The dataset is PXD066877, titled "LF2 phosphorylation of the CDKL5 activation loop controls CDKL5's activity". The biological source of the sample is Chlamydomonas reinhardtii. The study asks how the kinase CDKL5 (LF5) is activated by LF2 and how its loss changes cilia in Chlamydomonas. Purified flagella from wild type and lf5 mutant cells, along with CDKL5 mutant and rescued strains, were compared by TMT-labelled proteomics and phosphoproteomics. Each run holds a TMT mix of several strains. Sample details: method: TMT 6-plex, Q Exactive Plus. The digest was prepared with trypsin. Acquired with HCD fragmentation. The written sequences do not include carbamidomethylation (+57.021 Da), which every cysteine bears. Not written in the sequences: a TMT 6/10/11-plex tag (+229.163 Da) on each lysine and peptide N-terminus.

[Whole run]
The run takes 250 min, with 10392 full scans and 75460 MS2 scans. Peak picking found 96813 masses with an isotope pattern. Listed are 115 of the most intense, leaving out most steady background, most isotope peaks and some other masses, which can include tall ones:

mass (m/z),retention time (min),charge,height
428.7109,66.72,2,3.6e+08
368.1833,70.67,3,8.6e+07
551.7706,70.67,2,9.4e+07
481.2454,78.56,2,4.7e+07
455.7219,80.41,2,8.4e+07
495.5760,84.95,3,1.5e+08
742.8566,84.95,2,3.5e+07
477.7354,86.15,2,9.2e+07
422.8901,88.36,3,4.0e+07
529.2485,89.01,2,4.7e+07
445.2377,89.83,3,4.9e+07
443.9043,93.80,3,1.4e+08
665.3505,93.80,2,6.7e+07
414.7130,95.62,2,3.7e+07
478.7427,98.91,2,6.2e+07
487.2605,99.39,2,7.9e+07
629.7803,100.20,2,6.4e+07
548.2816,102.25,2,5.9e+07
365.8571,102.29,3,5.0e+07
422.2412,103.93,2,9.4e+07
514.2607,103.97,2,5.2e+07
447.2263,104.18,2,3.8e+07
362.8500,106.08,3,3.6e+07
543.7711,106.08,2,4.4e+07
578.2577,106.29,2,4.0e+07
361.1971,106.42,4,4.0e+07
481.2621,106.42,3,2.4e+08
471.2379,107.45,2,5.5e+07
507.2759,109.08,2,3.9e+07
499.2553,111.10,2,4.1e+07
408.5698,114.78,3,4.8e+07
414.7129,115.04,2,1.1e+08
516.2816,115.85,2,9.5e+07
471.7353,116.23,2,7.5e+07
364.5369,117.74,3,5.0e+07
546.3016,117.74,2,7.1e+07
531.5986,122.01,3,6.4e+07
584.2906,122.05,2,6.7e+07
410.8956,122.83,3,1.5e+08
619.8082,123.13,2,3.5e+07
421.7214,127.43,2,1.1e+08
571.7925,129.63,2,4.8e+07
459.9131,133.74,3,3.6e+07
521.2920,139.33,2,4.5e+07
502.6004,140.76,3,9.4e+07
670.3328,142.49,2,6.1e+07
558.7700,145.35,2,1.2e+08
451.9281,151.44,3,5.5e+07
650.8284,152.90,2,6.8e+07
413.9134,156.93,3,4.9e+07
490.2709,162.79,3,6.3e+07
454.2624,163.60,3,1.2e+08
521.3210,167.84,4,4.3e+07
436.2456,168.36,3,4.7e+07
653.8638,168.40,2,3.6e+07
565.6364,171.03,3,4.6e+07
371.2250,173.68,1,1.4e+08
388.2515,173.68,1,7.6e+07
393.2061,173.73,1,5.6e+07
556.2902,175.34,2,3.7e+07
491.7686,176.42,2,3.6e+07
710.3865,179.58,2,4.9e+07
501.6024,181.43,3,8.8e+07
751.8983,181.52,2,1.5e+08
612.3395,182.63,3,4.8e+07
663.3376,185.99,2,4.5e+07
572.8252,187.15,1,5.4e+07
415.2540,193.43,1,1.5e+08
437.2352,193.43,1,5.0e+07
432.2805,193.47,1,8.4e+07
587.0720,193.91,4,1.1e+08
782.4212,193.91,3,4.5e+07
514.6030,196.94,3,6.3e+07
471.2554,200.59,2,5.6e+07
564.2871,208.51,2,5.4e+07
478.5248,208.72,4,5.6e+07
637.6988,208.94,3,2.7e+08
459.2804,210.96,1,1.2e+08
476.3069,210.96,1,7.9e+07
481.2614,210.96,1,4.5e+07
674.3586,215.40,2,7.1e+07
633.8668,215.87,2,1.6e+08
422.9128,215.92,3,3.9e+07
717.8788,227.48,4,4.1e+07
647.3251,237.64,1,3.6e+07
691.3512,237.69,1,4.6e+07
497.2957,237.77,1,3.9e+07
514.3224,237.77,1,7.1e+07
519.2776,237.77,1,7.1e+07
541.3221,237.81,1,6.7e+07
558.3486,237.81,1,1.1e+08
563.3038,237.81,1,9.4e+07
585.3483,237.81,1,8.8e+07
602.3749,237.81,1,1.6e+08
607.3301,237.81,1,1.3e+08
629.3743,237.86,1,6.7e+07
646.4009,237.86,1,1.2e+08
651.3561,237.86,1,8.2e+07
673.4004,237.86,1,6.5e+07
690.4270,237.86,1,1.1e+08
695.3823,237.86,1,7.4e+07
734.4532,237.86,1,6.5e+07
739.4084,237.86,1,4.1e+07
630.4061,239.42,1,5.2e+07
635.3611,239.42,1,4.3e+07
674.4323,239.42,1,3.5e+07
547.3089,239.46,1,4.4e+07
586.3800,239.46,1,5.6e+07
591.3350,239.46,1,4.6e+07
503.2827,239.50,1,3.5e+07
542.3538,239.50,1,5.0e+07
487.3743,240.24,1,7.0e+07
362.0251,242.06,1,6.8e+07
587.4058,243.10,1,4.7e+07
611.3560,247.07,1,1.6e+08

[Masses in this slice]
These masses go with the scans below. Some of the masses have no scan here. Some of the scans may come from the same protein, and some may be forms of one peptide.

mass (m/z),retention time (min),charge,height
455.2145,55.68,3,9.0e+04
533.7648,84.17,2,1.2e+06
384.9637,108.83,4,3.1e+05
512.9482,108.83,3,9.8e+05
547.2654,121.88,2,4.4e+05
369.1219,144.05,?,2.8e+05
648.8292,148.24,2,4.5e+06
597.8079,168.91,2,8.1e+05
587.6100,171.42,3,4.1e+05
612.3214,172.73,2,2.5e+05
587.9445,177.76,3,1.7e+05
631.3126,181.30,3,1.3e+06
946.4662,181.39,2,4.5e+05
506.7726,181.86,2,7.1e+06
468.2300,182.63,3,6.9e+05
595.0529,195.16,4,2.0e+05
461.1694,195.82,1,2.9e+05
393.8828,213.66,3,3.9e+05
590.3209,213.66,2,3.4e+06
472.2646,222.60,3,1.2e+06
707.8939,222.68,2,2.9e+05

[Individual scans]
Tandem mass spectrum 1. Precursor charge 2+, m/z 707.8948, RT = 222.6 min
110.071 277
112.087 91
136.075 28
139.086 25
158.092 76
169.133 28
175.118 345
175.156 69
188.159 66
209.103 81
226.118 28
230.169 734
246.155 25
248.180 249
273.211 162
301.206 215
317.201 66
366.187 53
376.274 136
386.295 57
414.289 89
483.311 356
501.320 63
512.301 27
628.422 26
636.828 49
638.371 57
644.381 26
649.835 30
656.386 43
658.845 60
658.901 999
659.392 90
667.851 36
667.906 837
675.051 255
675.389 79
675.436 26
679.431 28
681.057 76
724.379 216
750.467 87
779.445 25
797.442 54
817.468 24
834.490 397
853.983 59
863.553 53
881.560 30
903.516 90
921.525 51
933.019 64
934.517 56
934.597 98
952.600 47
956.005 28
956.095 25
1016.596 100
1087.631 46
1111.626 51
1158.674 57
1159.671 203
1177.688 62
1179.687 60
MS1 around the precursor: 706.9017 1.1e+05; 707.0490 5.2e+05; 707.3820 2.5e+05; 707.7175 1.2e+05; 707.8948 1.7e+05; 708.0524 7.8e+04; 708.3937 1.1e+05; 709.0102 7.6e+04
What each peak is: 175.118 (y1), 246.155 (y2), 638.371 (y6), 834.490 (y8), 301.206 (b1), 414.289 (b2), 158.092 (y1-NH3), 366.187 (y3-NH3), 817.468 (y8-NH3), 903.516 (y9-H3PO4), 1016.596 (y10-H3PO4), 483.311 (b3-H3PO4), 679.431 (b5-H3PO4), 750.467 (b6-H3PO4), 863.553 (b7-H3PO4), 273.211 (a1), 386.295 (a2), 658.901 (precursor-H3PO4++), 209.103 (int AH), 110.071 (immonium H), 112.087 (immonium R-NH3), 230.169 (cleaved tag)
Assignment: ALS[Phospho]PVAIAHAR
How sure: confident, 99%
Protein: Uncharacterized protein (CHLRE_01g018750v5, A0A2K3E5X0)

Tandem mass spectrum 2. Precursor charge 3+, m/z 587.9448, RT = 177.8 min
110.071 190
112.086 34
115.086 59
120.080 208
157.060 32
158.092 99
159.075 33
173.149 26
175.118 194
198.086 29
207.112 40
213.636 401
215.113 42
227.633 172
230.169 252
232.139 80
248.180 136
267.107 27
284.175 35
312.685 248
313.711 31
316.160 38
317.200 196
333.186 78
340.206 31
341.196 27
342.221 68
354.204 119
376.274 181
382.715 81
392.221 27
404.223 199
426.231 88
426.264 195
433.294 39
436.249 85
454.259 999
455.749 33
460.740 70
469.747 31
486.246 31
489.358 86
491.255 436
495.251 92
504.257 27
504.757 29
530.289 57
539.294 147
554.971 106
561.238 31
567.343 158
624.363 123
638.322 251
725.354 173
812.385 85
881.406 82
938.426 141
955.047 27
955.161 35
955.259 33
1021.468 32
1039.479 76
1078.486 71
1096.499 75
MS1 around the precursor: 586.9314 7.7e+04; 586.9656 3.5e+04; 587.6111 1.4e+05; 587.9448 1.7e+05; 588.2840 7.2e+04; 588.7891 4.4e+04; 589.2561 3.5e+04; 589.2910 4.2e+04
What each peak is: 175.118 (y1), 232.139 (y2), 333.186 (y3), 404.223 (y4), 491.255 (y5), 638.322 (y6), 725.354 (y7), 812.385 (y8), 317.200 (b1), 454.259 (b2), 227.633 (b2++), 567.343 (b3), 284.175 (b3++), 624.363 (b4), 312.685 (b4++), 158.092 (y1-NH3), 215.113 (y2-NH3), 316.160 (y3-NH3), 881.406 (y9-H2O), 938.426 (y10-H2O), 1039.479 (y11-H3PO4), 1096.499 (y12-H3PO4), 436.249 (b2-H2O), 354.204 (b5-H3PO4++), 382.715 (b6-H3PO4++), 426.231 (b7-H3PO4++), 469.747 (b8-H3PO4++), 426.264 (a2), 159.075 (int SA), 110.071 (immonium H), 112.086 (immonium R-NH3), 120.080 (immonium F), 230.169 (cleaved tag)
Assignment: SHLGT[Phospho]GSSSFSATGR picked at isotope +1
How sure: tentative, 60%
Close rivals: SHLGTGS[Phospho]SSFSATGR picked at isotope +1 (tentative, 40%)
Too few site-determining ions to place the modification firmly.
Protein: EF-hand domain-containing protein (CHLRE_16g678350v5, A0A2K3CV82)

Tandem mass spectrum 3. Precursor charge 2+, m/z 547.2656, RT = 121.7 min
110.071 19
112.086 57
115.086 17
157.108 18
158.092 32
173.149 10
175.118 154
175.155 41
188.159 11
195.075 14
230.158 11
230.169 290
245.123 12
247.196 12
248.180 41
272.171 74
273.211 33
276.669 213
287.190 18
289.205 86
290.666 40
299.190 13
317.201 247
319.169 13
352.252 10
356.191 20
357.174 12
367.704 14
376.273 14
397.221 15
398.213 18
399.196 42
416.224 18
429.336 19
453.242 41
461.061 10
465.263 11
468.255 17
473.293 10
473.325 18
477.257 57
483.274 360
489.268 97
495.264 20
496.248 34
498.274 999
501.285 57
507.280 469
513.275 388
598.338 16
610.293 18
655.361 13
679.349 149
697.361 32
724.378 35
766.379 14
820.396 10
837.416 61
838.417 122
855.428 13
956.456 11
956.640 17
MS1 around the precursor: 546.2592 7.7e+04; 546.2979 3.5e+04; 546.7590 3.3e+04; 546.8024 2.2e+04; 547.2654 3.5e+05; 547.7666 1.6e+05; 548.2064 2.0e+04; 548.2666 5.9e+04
What each peak is: 175.118 (y1), 319.169 (y3), 416.224 (y4), 513.275 (y5), 317.201 (b1), 157.108 (y1-H2O), 158.092 (y1-NH3), 245.123 (y2-NH3), 398.213 (y4-H2O), 399.196 (y4-NH3), 495.264 (y5-H2O), 496.248 (y5-NH3), 679.349 (y7-H3PO4), 483.274 (b3-H3PO4), 289.205 (a1), 498.274 (precursor-H3PO4++), 112.086 (immonium R-NH3), 230.169 (cleaved tag)
Assignment: SPS[Phospho]PPGSR
How sure: fairly confident, 90%
Protein: Uncharacterized protein (CHLRE_01g018750v5, A0A2K3E5X0)

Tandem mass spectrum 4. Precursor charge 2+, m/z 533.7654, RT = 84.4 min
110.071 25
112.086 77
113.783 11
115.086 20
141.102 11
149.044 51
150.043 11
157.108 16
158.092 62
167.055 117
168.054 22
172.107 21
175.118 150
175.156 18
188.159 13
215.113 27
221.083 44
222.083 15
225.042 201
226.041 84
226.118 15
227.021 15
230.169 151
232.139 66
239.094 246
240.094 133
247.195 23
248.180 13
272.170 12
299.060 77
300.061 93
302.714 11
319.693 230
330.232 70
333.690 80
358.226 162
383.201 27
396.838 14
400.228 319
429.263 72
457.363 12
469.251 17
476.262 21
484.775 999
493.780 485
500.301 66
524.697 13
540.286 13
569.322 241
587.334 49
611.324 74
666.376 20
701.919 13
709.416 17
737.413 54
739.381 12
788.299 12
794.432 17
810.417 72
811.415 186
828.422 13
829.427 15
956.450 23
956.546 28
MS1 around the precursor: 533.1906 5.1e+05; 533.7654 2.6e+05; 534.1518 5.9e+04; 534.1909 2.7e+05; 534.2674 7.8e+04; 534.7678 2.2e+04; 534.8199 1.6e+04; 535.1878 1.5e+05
What each peak is: 175.118 (y1), 232.139 (y2), 400.228 (y4), 358.226 (b1), 429.263 (b2), 500.301 (b3), 157.108 (y1-H2O), 158.092 (y1-NH3), 215.113 (y2-NH3), 383.201 (y4-NH3), 469.251 (y5-H3PO4), 540.286 (y6-H3PO4), 611.324 (y7-H3PO4), 569.322 (b4-H3PO4), 666.376 (b5-H3PO4), 737.413 (b6-H3PO4), 794.432 (b7-H3PO4), 330.232 (a1), 484.775 (precursor-H3PO4++), 226.118 (int PAG), 112.086 (immonium R-NH3), 230.169 (cleaved tag)
Assignment: QAAS[Phospho]PAGR
How sure: confident, 99%
Protein: Uncharacterized protein (CHLRE_01g018750v5, A0A2K3E5X0)

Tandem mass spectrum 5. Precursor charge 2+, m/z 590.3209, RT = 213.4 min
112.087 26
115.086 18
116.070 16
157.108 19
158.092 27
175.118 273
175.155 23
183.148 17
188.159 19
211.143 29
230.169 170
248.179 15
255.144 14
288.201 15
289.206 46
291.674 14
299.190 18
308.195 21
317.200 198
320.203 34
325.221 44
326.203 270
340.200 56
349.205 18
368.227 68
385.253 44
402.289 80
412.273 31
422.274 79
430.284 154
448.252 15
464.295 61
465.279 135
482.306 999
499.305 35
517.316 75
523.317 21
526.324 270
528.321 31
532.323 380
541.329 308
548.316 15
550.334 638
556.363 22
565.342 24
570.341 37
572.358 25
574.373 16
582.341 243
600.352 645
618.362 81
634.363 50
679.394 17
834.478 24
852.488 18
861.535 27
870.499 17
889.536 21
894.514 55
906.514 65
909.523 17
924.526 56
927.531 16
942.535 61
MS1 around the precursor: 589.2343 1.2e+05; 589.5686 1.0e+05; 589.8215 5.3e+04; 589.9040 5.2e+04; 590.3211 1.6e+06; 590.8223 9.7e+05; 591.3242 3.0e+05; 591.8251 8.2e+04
What each peak is: 175.118 (y1), 288.201 (y2), 385.253 (y3), 482.306 (y4), 317.200 (b1), 430.284 (b2), 517.316 (b3), 157.108 (y1-H2O), 158.092 (y1-NH3), 368.227 (y3-NH3), 464.295 (y4-H2O), 465.279 (y4-NH3), 565.342 (y5-H3PO4), 412.273 (b2-H2O), 499.305 (b3-H2O), 600.352 (b4-H3PO4), 289.206 (a1), 402.289 (a2), 541.329 (precursor-H3PO4++), 183.148 (int PL-CO), 211.143 (int PL), 308.195 (int PPL), 112.087 (immonium R-NH3), 230.169 (cleaved tag)
Assignment: SIST[Phospho]PPLR
How sure: confident, 99%
Protein: EF-hand domain-containing protein (CHLRE_16g678350v5, A0A2K3CV82)

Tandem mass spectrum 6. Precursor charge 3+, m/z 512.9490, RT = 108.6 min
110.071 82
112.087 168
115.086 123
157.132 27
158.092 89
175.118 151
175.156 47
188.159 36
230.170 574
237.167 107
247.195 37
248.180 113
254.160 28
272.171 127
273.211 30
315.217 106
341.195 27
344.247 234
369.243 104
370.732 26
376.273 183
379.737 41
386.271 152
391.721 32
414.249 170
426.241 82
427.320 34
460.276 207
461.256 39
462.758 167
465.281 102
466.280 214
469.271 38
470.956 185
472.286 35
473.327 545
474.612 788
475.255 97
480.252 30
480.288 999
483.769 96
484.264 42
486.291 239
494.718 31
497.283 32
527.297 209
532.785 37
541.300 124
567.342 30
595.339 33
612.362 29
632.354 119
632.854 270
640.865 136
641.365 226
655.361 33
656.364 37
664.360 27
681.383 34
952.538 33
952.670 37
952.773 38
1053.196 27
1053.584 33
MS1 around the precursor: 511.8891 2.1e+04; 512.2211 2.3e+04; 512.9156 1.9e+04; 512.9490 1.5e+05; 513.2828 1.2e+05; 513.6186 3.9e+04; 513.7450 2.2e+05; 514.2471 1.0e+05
What each peak is: 376.273 (y1), 473.327 (y2), 237.167 (y2++), 315.217 (y3++), 379.737 (y4++), 386.271 (b1), 612.362 (b3), 370.732 (y4-H2O++), 414.249 (y5-H3PO4++), 1053.584 (y7-H3PO4), 527.297 (y7-H3PO4++), 595.339 (b3-NH3), 681.383 (b4-H3PO4), 341.195 (b4-H3PO4++), 483.769 (b6-H3PO4++), 480.288 (precursor-H3PO4+++), 112.087 (immonium R-NH3), 230.170 (cleaved tag)
Assignment: RPES[Phospho]ERPK
How sure: confident, 99%
Protein: Uncharacterized protein (CHLRE_01g018750v5, A0A2K3E5X0)

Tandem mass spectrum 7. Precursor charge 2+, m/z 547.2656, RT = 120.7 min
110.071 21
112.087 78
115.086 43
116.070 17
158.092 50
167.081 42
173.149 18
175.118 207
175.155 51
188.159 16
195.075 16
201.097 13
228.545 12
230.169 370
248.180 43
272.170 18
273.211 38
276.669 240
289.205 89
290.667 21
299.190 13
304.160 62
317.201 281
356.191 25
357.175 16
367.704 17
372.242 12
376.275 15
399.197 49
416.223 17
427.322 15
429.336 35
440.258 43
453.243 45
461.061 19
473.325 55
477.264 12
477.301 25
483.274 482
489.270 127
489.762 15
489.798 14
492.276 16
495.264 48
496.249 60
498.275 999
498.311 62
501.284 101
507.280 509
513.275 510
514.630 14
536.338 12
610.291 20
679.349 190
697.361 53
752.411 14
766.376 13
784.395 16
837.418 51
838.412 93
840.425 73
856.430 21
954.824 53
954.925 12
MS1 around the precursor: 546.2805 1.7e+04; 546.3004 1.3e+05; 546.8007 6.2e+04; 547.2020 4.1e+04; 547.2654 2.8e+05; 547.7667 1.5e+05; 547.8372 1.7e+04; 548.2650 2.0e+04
The same precursor as scan 3. Shared peaks include that scan's b1, y1, y4 and y5.
What each peak is: 175.118 (y1), 416.223 (y4), 513.275 (y5), 317.201 (b1), 158.092 (y1-NH3), 399.197 (y4-NH3), 495.264 (y5-H2O), 496.249 (y5-NH3), 679.349 (y7-H3PO4), 483.274 (b3-H3PO4), 289.205 (a1), 498.275 (precursor-H3PO4++), 112.087 (immonium R-NH3), 230.169 (cleaved tag)
Assignment: SPS[Phospho]PPGSR
How sure: leaning, 70%
Close rivals: none of these (doubtful, 30%)
Protein: Uncharacterized protein (CHLRE_01g018750v5, A0A2K3E5X0), if the peptide is right

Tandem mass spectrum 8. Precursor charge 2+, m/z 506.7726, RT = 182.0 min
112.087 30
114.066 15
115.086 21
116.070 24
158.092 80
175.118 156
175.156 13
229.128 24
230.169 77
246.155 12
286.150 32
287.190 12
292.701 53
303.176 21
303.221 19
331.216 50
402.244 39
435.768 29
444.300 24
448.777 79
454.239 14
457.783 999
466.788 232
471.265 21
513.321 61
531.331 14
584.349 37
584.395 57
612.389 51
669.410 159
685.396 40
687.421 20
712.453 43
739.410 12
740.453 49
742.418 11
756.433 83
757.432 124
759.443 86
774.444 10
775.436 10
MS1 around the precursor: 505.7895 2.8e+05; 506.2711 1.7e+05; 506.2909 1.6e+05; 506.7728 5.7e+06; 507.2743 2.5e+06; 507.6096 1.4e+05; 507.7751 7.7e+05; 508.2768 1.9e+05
What each peak is: 175.118 (y1), 246.155 (y2), 303.176 (y3), 402.244 (y4), 331.216 (b1), 444.300 (b2), 158.092 (y1-NH3), 229.128 (y2-NH3), 286.150 (y3-NH3), 471.265 (y5-H3PO4), 584.349 (y6-H3PO4), 513.321 (b3-H3PO4), 612.389 (b4-H3PO4), 669.410 (b5-H3PO4), 740.453 (b6-H3PO4), 303.221 (a1), 457.783 (precursor-H3PO4++), 112.087 (immonium R-NH3), 230.169 (cleaved tag)
Assignment: TLS[Phospho]VGAR
How sure: confident, 98%
Protein: Uncharacterized protein (CHLRE_01g018750v5, A0A2K3E5X0)

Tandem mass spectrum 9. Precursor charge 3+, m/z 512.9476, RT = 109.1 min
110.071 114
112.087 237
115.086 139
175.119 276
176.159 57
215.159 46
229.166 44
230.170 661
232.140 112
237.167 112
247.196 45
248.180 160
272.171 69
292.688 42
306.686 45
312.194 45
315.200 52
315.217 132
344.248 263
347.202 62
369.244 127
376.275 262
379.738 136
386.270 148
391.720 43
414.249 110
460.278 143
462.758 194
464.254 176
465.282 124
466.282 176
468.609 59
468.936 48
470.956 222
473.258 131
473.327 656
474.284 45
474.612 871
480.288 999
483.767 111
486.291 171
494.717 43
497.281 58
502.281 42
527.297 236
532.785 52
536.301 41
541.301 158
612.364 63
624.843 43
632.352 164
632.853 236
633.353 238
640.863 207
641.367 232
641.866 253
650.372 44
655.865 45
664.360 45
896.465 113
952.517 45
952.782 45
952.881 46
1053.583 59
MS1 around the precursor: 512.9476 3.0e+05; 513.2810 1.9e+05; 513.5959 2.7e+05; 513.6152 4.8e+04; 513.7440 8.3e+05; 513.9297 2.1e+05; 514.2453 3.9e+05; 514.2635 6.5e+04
The same precursor as scan 6. The peaks in common include scan 6's b1, b3, y1, y2, y2++, y3++ and y4++.
What each peak is: 376.275 (y1), 473.327 (y2), 237.167 (y2++), 315.217 (y3++), 379.738 (y4++), 386.270 (b1), 612.364 (b3), 306.686 (b3++), 414.249 (y5-H3PO4++), 1053.583 (y7-H3PO4), 527.297 (y7-H3PO4++), 483.767 (b6-H3PO4++), 480.288 (precursor-H3PO4+++), 112.087 (immonium R-NH3), 230.170 (cleaved tag)
Assignment: RPES[Phospho]ERPK
How sure: confident, 99%
Protein: Uncharacterized protein (CHLRE_01g018750v5, A0A2K3E5X0)

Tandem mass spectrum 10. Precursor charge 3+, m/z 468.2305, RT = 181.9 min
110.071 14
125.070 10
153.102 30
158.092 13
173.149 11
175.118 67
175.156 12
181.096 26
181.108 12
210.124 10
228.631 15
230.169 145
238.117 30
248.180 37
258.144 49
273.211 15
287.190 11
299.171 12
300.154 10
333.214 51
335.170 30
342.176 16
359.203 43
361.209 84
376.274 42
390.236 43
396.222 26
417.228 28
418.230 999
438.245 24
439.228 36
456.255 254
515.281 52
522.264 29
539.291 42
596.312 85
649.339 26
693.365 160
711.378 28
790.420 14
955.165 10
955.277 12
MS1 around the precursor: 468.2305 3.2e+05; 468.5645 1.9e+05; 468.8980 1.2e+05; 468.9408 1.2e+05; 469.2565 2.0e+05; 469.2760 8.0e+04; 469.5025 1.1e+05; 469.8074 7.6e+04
What each peak is: 175.118 (y1), 359.203 (y3), 456.255 (y4), 228.631 (y4++), 361.209 (b1), 418.230 (b2), 515.281 (b3), 158.092 (y1-NH3), 342.176 (y3-NH3), 438.245 (y4-H2O), 439.228 (y4-NH3), 539.291 (y5-H3PO4), 596.312 (y6-H3PO4), 693.365 (y7-H3PO4), 790.420 (y8-H3PO4), 333.214 (a1), 390.236 (a2), 230.169 (cleaved tag)
Assignment: MGPPPGT[Phospho]PPSR
How sure: confident, 99%
Protein: EF-hand domain-containing protein (CHLRE_16g678350v5, A0A2K3CV82)

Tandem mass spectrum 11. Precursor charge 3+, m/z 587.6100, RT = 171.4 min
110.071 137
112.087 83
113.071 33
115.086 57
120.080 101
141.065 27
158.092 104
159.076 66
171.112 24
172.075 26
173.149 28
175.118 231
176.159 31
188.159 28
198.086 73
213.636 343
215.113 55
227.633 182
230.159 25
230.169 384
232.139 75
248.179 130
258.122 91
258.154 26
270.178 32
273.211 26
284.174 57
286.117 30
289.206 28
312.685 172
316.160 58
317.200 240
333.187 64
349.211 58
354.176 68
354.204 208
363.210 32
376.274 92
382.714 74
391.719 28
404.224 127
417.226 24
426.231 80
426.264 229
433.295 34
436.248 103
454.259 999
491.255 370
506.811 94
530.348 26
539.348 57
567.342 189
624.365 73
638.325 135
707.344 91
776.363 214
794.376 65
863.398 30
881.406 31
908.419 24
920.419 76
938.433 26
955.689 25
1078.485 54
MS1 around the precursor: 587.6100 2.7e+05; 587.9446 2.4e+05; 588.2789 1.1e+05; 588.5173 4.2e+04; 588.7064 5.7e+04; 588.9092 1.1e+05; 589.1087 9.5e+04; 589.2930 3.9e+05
What each peak is: 175.118 (y1), 232.139 (y2), 333.187 (y3), 404.224 (y4), 491.255 (y5), 638.325 (y6), 317.200 (b1), 454.259 (b2), 227.633 (b2++), 567.342 (b3), 284.174 (b3++), 624.365 (b4), 312.685 (b4++), 363.210 (b5++), 391.719 (b6++), 158.092 (y1-NH3), 215.113 (y2-NH3), 316.160 (y3-NH3), 707.344 (y7-H3PO4), 354.176 (y7-H3PO4++), 794.376 (y8-H3PO4), 881.406 (y9-H3PO4), 938.433 (y10-H3PO4), 436.248 (b2-H2O), 354.204 (b5-H2O++), 382.714 (b6-H2O++), 426.231 (b7-H2O++), 289.206 (a1), 426.264 (a2), 539.348 (a3), 141.065 (int GT-H2O), 159.076 (int GT), 171.112 (int LG), 110.071 (immonium H), 112.087 (immonium R-NH3), 120.080 (immonium F), 230.169 (cleaved tag)
Assignment: SHLGTGSSS[Phospho]FSATGR
How sure: leaning, 80%
Close rivals: SHLGTGS[Phospho]SSFSATGR (doubtful, 10%); SHLGTGSS[Phospho]SFSATGR (doubtful, 5%)
Too few site-determining ions to place the modification firmly.
Protein: EF-hand domain-containing protein (CHLRE_16g678350v5, A0A2K3CV82)

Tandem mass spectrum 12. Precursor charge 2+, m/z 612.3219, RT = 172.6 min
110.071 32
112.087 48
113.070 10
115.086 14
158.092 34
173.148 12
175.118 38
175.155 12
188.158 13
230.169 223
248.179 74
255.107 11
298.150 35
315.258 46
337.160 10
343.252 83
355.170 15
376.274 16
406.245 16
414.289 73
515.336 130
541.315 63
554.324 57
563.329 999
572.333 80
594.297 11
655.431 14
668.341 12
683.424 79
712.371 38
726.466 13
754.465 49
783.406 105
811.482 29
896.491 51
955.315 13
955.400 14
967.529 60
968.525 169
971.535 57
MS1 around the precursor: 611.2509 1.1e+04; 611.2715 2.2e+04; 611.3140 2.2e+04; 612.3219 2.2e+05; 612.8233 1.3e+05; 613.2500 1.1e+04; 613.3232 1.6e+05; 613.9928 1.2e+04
What each peak is: 175.118 (y1), 343.252 (b1), 414.289 (b2), 515.336 (b3), 683.424 (b5), 754.465 (b6), 811.482 (b7), 158.092 (y1-NH3), 712.371 (y8-H3PO4), 783.406 (y9-H3PO4), 315.258 (a1), 655.431 (a5), 726.466 (a6), 563.329 (precursor-H3PO4++), 112.087 (immonium R-NH3), 230.169 (cleaved tag)
Assignment: LATPAAGAS[Phospho]R
How sure: confident, 99%
Protein: EF-hand domain-containing protein (CHLRE_16g678350v5, A0A2K3CV82)

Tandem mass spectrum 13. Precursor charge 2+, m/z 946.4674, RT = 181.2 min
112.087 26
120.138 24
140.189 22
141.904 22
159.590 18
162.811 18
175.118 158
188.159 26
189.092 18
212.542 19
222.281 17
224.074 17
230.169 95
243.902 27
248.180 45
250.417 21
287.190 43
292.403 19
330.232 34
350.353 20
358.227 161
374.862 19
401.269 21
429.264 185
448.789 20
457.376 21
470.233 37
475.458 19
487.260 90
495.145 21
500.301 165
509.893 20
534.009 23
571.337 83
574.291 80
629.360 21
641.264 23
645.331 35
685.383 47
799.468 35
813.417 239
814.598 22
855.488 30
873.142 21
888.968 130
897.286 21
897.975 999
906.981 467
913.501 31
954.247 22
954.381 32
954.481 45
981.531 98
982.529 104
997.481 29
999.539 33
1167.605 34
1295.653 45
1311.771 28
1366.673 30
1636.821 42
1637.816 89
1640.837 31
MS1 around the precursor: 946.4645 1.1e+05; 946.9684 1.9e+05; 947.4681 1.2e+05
What each peak is: 175.118 (y1), 487.260 (y5), 574.291 (y6), 645.331 (y7), 813.417 (y9), 287.190 (b1), 358.227 (b2), 429.264 (b3), 500.301 (b4), 571.337 (b5), 685.383 (b7), 855.488 (b9), 470.233 (y5-NH3), 981.531 (b11-H3PO4), 330.232 (a2), 401.269 (a3), 112.087 (immonium R-NH3), 230.169 (cleaved tag), 982.529 (b11-H3PO4 iso1)
Assignment: GAAAAGGLGGS[Phospho]PAASPSGAR
How sure: confident, 99%
Protein: Uncharacterized protein (CHLRE_01g018750v5, A0A2K3E5X0)

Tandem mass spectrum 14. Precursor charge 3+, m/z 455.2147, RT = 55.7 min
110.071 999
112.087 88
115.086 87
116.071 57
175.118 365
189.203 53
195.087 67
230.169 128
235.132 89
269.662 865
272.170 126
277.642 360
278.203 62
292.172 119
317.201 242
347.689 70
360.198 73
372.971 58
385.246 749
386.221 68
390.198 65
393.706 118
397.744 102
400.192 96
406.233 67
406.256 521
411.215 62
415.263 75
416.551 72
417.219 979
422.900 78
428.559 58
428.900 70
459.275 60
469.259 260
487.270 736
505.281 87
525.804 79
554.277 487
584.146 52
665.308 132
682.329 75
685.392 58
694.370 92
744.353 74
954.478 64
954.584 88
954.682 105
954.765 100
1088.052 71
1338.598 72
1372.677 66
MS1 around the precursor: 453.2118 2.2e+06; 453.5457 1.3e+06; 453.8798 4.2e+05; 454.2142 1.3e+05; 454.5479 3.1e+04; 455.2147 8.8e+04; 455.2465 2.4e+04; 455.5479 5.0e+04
What each peak is: 175.118 (y1), 360.198 (y3), 417.219 (y4), 554.277 (y5), 277.642 (y5++), 682.329 (y6), 390.198 (y7++), 317.201 (b1), 400.192 (y4-NH3), 665.308 (y6-NH3), 386.221 (b2-H2O), 487.270 (b3-H3PO4), 195.087 (int HG), 110.071 (immonium H), 112.087 (immonium R-NH3), 230.169 (cleaved tag)
Assignment: SST[Phospho]PQHGGQR
How sure: tentative, 50%
Close rivals: SS[Phospho]TPQHGGQR (tentative, 45%)
Too few site-determining ions to place the modification firmly.
Protein: Uncharacterized protein (CHLRE_01g018750v5, A0A2K3E5X0)

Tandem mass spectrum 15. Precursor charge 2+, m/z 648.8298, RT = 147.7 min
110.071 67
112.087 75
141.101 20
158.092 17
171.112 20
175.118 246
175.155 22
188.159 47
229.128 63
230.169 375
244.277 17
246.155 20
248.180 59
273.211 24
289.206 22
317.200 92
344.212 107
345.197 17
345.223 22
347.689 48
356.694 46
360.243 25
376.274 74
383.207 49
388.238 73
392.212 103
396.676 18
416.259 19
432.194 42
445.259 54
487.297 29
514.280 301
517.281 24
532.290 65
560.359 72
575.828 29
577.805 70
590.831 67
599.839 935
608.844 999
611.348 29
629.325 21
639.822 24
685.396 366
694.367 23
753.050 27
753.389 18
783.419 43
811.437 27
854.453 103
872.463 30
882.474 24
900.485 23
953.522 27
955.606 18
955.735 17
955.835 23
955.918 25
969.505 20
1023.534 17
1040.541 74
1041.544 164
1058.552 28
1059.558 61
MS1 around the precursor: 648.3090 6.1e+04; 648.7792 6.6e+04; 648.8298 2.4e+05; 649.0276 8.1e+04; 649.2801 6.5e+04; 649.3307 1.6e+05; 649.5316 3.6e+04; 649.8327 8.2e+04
What each peak is: 175.118 (y1), 246.155 (y2), 345.223 (y3), 416.259 (y4), 487.297 (y5), 685.396 (y7), 317.200 (b1), 388.238 (b2), 445.259 (b3), 158.092 (y1-NH3), 229.128 (y2-NH3), 811.437 (y9-H3PO4), 882.474 (y10-H3PO4), 514.280 (b4-H3PO4), 783.419 (b7-H3PO4), 854.453 (b8-H3PO4), 953.522 (b9-H3PO4), 289.206 (a1), 360.243 (a2), 599.839 (precursor-H3PO4++), 639.822 (precursor-H2O++), 171.112 (int AV), 112.087 (immonium R-NH3), 230.169 (cleaved tag)
Assignment: SAGS[Phospho]PTAAVAR
How sure: confident, 98%
Protein: Uncharacterized protein (CHLRE_01g018750v5, A0A2K3E5X0)

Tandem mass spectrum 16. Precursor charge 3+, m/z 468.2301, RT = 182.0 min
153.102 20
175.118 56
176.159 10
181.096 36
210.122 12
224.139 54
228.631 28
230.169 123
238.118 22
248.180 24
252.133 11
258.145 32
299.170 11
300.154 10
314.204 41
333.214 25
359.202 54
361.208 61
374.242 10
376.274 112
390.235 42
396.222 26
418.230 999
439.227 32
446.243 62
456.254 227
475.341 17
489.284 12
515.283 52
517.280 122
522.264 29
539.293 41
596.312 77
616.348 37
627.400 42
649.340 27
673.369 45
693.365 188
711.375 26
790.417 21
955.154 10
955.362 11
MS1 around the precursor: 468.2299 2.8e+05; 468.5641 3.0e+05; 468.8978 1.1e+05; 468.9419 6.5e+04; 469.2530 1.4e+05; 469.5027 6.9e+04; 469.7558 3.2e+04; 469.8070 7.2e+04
Same precursor as scan 10 and at about the same time. Recurring here: that scan's b1, b2, b3, y1, y3, y4 and y4++.
What each peak is: 175.118 (y1), 359.202 (y3), 456.254 (y4), 228.631 (y4++), 361.208 (b1), 418.230 (b2), 515.283 (b3), 439.227 (y4-NH3), 539.293 (y5-H3PO4), 596.312 (y6-H3PO4), 693.365 (y7-H3PO4), 790.417 (y8-H3PO4), 333.214 (a1), 390.235 (a2), 252.133 (int GPP), 230.169 (cleaved tag)
Assignment: MGPPPGT[Phospho]PPSR
How sure: confident, 99%
Protein: EF-hand domain-containing protein (CHLRE_16g678350v5, A0A2K3CV82)

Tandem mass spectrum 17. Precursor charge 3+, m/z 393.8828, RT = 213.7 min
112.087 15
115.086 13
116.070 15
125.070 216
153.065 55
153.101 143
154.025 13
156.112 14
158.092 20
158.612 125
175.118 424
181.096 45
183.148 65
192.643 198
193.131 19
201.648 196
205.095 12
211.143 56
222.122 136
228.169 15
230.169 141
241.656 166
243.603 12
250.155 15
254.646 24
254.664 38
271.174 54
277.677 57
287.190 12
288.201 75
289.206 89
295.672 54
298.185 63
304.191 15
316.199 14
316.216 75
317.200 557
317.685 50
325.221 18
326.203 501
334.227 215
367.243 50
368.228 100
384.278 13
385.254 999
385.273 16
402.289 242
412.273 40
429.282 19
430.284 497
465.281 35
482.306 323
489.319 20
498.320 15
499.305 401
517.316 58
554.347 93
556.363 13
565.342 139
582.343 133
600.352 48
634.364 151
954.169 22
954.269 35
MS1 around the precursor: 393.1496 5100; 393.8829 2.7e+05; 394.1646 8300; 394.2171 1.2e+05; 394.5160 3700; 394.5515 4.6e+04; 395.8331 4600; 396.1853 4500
The same neutral mass as scan 5, in a different charge state and at about the same time. The peaks in common include that scan's b1, b2, b3, y1, y2, y3 and y4.
What each peak is: 175.118 (y1), 288.201 (y2), 385.254 (y3), 193.131 (y3++), 482.306 (y4), 241.656 (y4++), 317.200 (b1), 430.284 (b2), 517.316 (b3), 158.092 (y1-NH3), 271.174 (y2-NH3), 367.243 (y3-H2O), 368.228 (y3-NH3), 465.281 (y4-NH3), 565.342 (y5-H3PO4), 412.273 (b2-H2O), 499.305 (b3-H2O), 600.352 (b4-H3PO4), 289.206 (a1), 402.289 (a2), 489.319 (a3), 183.148 (int PL-CO), 211.143 (int PL), 112.087 (immonium R-NH3), 230.169 (cleaved tag)
Assignment: SIST[Phospho]PPLR
How sure: fairly confident, 95%
Protein: EF-hand domain-containing protein (CHLRE_16g678350v5, A0A2K3CV82)

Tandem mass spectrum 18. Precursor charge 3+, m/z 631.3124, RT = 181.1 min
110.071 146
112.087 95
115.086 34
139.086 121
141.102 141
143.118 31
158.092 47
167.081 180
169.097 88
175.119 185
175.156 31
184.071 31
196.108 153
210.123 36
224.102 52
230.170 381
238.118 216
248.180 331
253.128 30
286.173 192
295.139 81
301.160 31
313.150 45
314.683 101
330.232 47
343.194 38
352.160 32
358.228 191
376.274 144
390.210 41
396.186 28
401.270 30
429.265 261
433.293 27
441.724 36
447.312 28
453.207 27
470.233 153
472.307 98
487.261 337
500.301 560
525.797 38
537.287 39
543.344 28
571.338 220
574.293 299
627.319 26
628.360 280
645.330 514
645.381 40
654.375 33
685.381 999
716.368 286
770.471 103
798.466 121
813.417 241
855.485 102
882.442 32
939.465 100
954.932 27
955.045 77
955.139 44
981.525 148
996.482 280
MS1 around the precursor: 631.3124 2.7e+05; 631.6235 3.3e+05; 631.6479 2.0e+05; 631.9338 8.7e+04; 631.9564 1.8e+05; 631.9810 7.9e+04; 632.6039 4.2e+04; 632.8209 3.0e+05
The same neutral mass as scan 13, in a different charge state and at about the same time. Recurring here: that scan's b5, b7, b9, y1, y5, y6, y7 and y9.
What each peak is: 175.119 (y1), 390.210 (y4), 487.261 (y5), 574.293 (y6), 645.330 (y7), 716.368 (y8), 813.417 (y9), 358.228 (b2), 429.265 (b3), 500.301 (b4), 571.338 (b5), 628.360 (b6), 685.381 (b7), 798.466 (b8), 855.485 (b9), 158.092 (y1-NH3), 470.233 (y5-NH3), 627.319 (y7-H2O), 882.442 (y10-H3PO4), 441.724 (y10-H3PO4++), 939.465 (y11-H3PO4), 996.482 (y12-H3PO4), 981.525 (b11-H3PO4), 330.232 (a2), 401.270 (a3), 472.307 (a4), 543.344 (a5), 770.471 (a8), 141.102 (int PA-CO), 169.097 (int PA), 313.150 (int PSGA), 112.087 (immonium R-NH3), 230.170 (cleaved tag)
Assignment: GAAAAGGLGGS[Phospho]PAASPSGAR
How sure: confident, 99%
Protein: Uncharacterized protein (CHLRE_01g018750v5, A0A2K3E5X0)

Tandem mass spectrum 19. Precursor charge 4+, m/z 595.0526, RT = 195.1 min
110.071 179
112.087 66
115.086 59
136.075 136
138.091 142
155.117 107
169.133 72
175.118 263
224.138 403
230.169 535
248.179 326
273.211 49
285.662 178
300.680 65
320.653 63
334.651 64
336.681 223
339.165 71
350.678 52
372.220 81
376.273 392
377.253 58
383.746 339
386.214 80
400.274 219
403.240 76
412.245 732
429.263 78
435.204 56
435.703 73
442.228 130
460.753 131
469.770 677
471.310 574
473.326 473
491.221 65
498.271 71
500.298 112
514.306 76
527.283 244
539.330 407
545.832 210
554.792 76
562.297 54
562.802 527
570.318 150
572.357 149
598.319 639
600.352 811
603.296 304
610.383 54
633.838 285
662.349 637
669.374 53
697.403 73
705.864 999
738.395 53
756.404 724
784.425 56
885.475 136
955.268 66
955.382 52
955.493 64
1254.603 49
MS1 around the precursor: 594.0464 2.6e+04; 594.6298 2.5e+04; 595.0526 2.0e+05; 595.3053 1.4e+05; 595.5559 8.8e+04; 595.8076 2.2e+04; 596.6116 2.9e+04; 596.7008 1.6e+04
What each peak is: 376.273 (y1), 473.326 (y2), 610.383 (y3), 383.746 (y4++), 469.770 (y6++), 527.283 (y7++), 562.802 (y8++), 598.319 (y9++), 633.838 (y10++), 662.349 (y11++), 705.864 (y12++), 400.274 (b2), 471.310 (b3), 600.352 (b4), 669.374 (b5-H3PO4), 756.404 (b6-H3PO4), 572.357 (a4), 110.071 (immonium H), 112.087 (immonium R-NH3), 230.169 (cleaved tag)
Assignment: LGAES[Phospho]SISGAAADGDRHPK
How sure: tentative, 50%
Close rivals: LGAESS[Phospho]ISGAAADGDRHPK (tentative, 45%)
Too few site-determining ions to place the modification firmly.
Protein: Uncharacterized protein (CHLRE_01g018750v5, A0A2K3E5X0)

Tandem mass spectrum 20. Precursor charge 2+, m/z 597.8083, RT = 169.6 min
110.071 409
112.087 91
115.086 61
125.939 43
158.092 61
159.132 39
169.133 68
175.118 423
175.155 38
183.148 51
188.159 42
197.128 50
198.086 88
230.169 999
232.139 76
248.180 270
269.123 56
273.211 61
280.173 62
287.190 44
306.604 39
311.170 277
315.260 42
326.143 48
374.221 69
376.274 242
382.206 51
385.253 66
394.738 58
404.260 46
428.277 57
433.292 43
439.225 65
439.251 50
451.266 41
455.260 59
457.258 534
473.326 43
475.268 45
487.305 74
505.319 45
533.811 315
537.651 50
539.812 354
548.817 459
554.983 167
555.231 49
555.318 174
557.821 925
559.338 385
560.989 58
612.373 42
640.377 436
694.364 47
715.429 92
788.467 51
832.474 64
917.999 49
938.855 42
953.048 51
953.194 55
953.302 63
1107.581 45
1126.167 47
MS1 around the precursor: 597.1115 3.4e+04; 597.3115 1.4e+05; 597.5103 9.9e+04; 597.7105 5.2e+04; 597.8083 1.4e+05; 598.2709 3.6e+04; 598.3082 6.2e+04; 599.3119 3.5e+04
What each peak is: 175.118 (y1), 385.253 (y3), 640.377 (y6), 287.190 (b1), 374.221 (b2), 555.231 (b3), 158.092 (y1-NH3), 455.260 (y4-NH3), 457.258 (b3-H3PO4), 548.817 (precursor-H3PO4++), 112.087 (immonium R-NH3), 230.169 (cleaved tag)
Assignment: GST[Phospho]PASPLR
How sure: tentative, 50%
Close rivals: none of these (tentative, 50%)
Protein: Uncharacterized protein (CHLRE_01g018750v5, A0A2K3E5X0), if the peptide is right

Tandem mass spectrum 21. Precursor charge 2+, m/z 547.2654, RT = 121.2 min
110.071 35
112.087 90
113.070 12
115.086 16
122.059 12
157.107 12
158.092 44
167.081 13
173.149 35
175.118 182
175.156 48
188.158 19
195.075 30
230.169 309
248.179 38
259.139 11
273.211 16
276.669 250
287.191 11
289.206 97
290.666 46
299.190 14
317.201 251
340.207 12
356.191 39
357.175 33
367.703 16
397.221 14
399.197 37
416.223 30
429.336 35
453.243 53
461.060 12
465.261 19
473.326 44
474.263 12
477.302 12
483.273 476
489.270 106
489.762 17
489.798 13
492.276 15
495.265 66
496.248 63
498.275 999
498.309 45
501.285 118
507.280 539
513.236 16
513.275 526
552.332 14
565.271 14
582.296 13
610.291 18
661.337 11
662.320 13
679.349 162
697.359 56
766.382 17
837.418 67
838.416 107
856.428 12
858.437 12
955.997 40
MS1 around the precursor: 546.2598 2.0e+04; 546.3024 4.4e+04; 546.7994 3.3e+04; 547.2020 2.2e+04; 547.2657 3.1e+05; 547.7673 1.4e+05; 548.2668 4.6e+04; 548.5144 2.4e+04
The same precursor as scan 3. Recurring here: that scan's b1, y1, y4 and y5.
What each peak is: 175.118 (y1), 416.223 (y4), 513.275 (y5), 317.201 (b1), 157.107 (y1-H2O), 158.092 (y1-NH3), 399.197 (y4-NH3), 495.265 (y5-H2O), 496.248 (y5-NH3), 582.296 (y6-H3PO4), 679.349 (y7-H3PO4), 483.273 (b3-H3PO4), 289.206 (a1), 498.275 (precursor-H3PO4++), 112.087 (immonium R-NH3), 230.169 (cleaved tag)
Assignment: SPS[Phospho]PPGSR
How sure: fairly confident, 90%
Protein: Uncharacterized protein (CHLRE_01g018750v5, A0A2K3E5X0)

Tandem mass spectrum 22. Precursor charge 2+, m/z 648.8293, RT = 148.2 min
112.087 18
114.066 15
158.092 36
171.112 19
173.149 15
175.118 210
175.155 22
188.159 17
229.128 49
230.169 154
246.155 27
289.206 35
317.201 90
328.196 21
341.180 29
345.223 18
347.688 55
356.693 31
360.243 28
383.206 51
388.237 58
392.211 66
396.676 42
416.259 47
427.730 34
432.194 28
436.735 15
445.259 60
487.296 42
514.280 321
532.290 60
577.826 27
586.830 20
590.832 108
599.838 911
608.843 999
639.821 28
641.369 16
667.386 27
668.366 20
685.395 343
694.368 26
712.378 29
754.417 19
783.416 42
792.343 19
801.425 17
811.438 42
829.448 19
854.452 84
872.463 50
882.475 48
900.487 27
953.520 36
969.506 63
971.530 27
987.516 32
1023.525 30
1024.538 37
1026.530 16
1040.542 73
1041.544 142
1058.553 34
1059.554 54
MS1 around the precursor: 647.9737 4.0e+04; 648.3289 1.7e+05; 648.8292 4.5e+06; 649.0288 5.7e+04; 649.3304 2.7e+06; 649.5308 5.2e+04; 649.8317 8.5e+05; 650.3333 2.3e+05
Same precursor as scan 15. Shared peaks include scan 15's b2, b3, y1, y2, y3, y4, y5 and y7.
What each peak is: 175.118 (y1), 246.155 (y2), 345.223 (y3), 416.259 (y4), 487.296 (y5), 685.395 (y7), 317.201 (b1), 388.237 (b2), 445.259 (b3), 158.092 (y1-NH3), 229.128 (y2-NH3), 328.196 (y3-NH3), 667.386 (y7-H2O), 668.366 (y7-NH3), 754.417 (y8-H3PO4), 811.438 (y9-H3PO4), 882.475 (y10-H3PO4), 514.280 (b4-H3PO4), 712.378 (b6-H3PO4), 792.343 (b6-H2O), 783.416 (b7-H3PO4), 854.452 (b8-H3PO4), 953.520 (b9-H3PO4), 289.206 (a1), 360.243 (a2), 599.838 (precursor-H3PO4++), 639.821 (precursor-H2O++), 171.112 (int AV), 341.180 (int PTAA), 112.087 (immonium R-NH3), 230.169 (cleaved tag)
Assignment: SAGS[Phospho]PTAAVAR
How sure: confident, 99%
Protein: Uncharacterized protein (CHLRE_01g018750v5, A0A2K3E5X0)

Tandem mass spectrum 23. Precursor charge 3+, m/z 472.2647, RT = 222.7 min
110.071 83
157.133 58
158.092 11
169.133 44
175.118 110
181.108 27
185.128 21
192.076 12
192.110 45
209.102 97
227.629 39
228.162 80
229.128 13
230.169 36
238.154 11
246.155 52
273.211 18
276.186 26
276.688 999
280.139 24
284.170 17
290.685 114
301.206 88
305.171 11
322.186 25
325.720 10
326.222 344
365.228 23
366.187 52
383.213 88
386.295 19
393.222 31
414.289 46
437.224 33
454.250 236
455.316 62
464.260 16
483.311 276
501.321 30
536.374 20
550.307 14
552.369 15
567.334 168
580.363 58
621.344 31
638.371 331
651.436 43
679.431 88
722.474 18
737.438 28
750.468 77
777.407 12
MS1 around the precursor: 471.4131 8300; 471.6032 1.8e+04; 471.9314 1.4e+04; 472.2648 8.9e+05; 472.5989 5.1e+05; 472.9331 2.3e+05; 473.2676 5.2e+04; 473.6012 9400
Same neutral mass as scan 1, at another charge and at about the same time. The peaks in common include scan 1's b1, b2, y1, y2 and y6.
What each peak is: 175.118 (y1), 246.155 (y2), 383.213 (y3), 192.110 (y3++), 454.250 (y4), 227.629 (y4++), 567.334 (y5), 284.170 (y5++), 638.371 (y6), 737.438 (y7), 301.206 (b1), 414.289 (b2), 777.407 (b5), 158.092 (y1-NH3), 229.128 (y2-NH3), 366.187 (y3-NH3), 437.224 (y4-NH3), 550.307 (y5-NH3), 621.344 (y6-NH3), 483.311 (b3-H3PO4), 580.363 (b4-H3PO4), 679.431 (b5-H3PO4), 750.468 (b6-H3PO4), 273.211 (a1), 386.295 (a2), 157.133 (int AI-CO), 181.108 (int AH-CO), 185.128 (int AI), 209.102 (int AH), 280.139 (int AHA), 322.186 (int IAH), 393.222 (int AIAH), 110.071 (immonium H), 230.169 (cleaved tag)
Assignment: ALS[Phospho]PVAIAHAR
How sure: confident, 99%
Protein: Uncharacterized protein (CHLRE_01g018750v5, A0A2K3E5X0)

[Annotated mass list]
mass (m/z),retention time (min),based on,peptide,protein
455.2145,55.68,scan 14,SST[Phospho]PQHGGQR (site uncertain),Uncharacterized protein (A0A2K3E5X0)
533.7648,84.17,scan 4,QAAS[Phospho]PAGR,Uncharacterized protein (A0A2K3E5X0)
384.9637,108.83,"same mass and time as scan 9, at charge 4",RPES[Phospho]ERPK,Uncharacterized protein (A0A2K3E5X0)
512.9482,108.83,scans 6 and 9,RPES[Phospho]ERPK,Uncharacterized protein (A0A2K3E5X0)
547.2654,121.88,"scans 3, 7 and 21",SPS[Phospho]PPGSR,Uncharacterized protein (A0A2K3E5X0)
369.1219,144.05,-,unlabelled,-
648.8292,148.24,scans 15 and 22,SAGS[Phospho]PTAAVAR,Uncharacterized protein (A0A2K3E5X0)
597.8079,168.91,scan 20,GST[Phospho]PASPLR (uncertain),"Uncharacterized protein (A0A2K3E5X0), if the peptide is right"
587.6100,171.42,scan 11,SHLGTGSSS[Phospho]FSATGR (site uncertain),EF-hand domain-containing protein (A0A2K3CV82)
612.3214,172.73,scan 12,LATPAAGAS[Phospho]R,EF-hand domain-containing protein (A0A2K3CV82)
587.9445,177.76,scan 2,SHLGT[Phospho]GSSSFSATGR picked at isotope +1 (site uncertain),EF-hand domain-containing protein (A0A2K3CV82)
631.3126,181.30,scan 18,GAAAAGGLGGS[Phospho]PAASPSGAR,Uncharacterized protein (A0A2K3E5X0)
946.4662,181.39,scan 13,GAAAAGGLGGS[Phospho]PAASPSGAR,Uncharacterized protein (A0A2K3E5X0)
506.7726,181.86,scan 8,TLS[Phospho]VGAR,Uncharacterized protein (A0A2K3E5X0)
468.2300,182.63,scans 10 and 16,MGPPPGT[Phospho]PPSR,EF-hand domain-containing protein (A0A2K3CV82)
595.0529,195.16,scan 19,LGAES[Phospho]SISGAAADGDRHPK (site uncertain),Uncharacterized protein (A0A2K3E5X0)
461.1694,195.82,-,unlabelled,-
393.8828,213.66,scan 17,SIST[Phospho]PPLR,EF-hand domain-containing protein (A0A2K3CV82)
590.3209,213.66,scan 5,SIST[Phospho]PPLR,EF-hand domain-containing protein (A0A2K3CV82)
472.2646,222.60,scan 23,ALS[Phospho]PVAIAHAR,Uncharacterized protein (A0A2K3E5X0)
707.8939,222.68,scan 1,ALS[Phospho]PVAIAHAR,Uncharacterized protein (A0A2K3E5X0)

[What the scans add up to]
- Scans 1, 3, 4, 6, 8, 9, 13, 14, 15, 18, 19, 21, 22 and 23: 9 peptides of Uncharacterized protein (CHLRE_01g018750v5, A0A2K3E5X0). These scans cover residues 57-64, 236-254, 671-680, 737-756, 760-767, 896-906, 930-940, 1254-1261 and 1641-1647 of its 1841 residues. Scans 7 and 20 may belong here too.
- Scans 2, 5, 10, 11, 12, 16 and 17: 4 peptides of EF-hand domain-containing protein (CHLRE_16g678350v5, A0A2K3CV82). These scans cover residues 50-59, 115-122 and 244-269 of its 507 residues.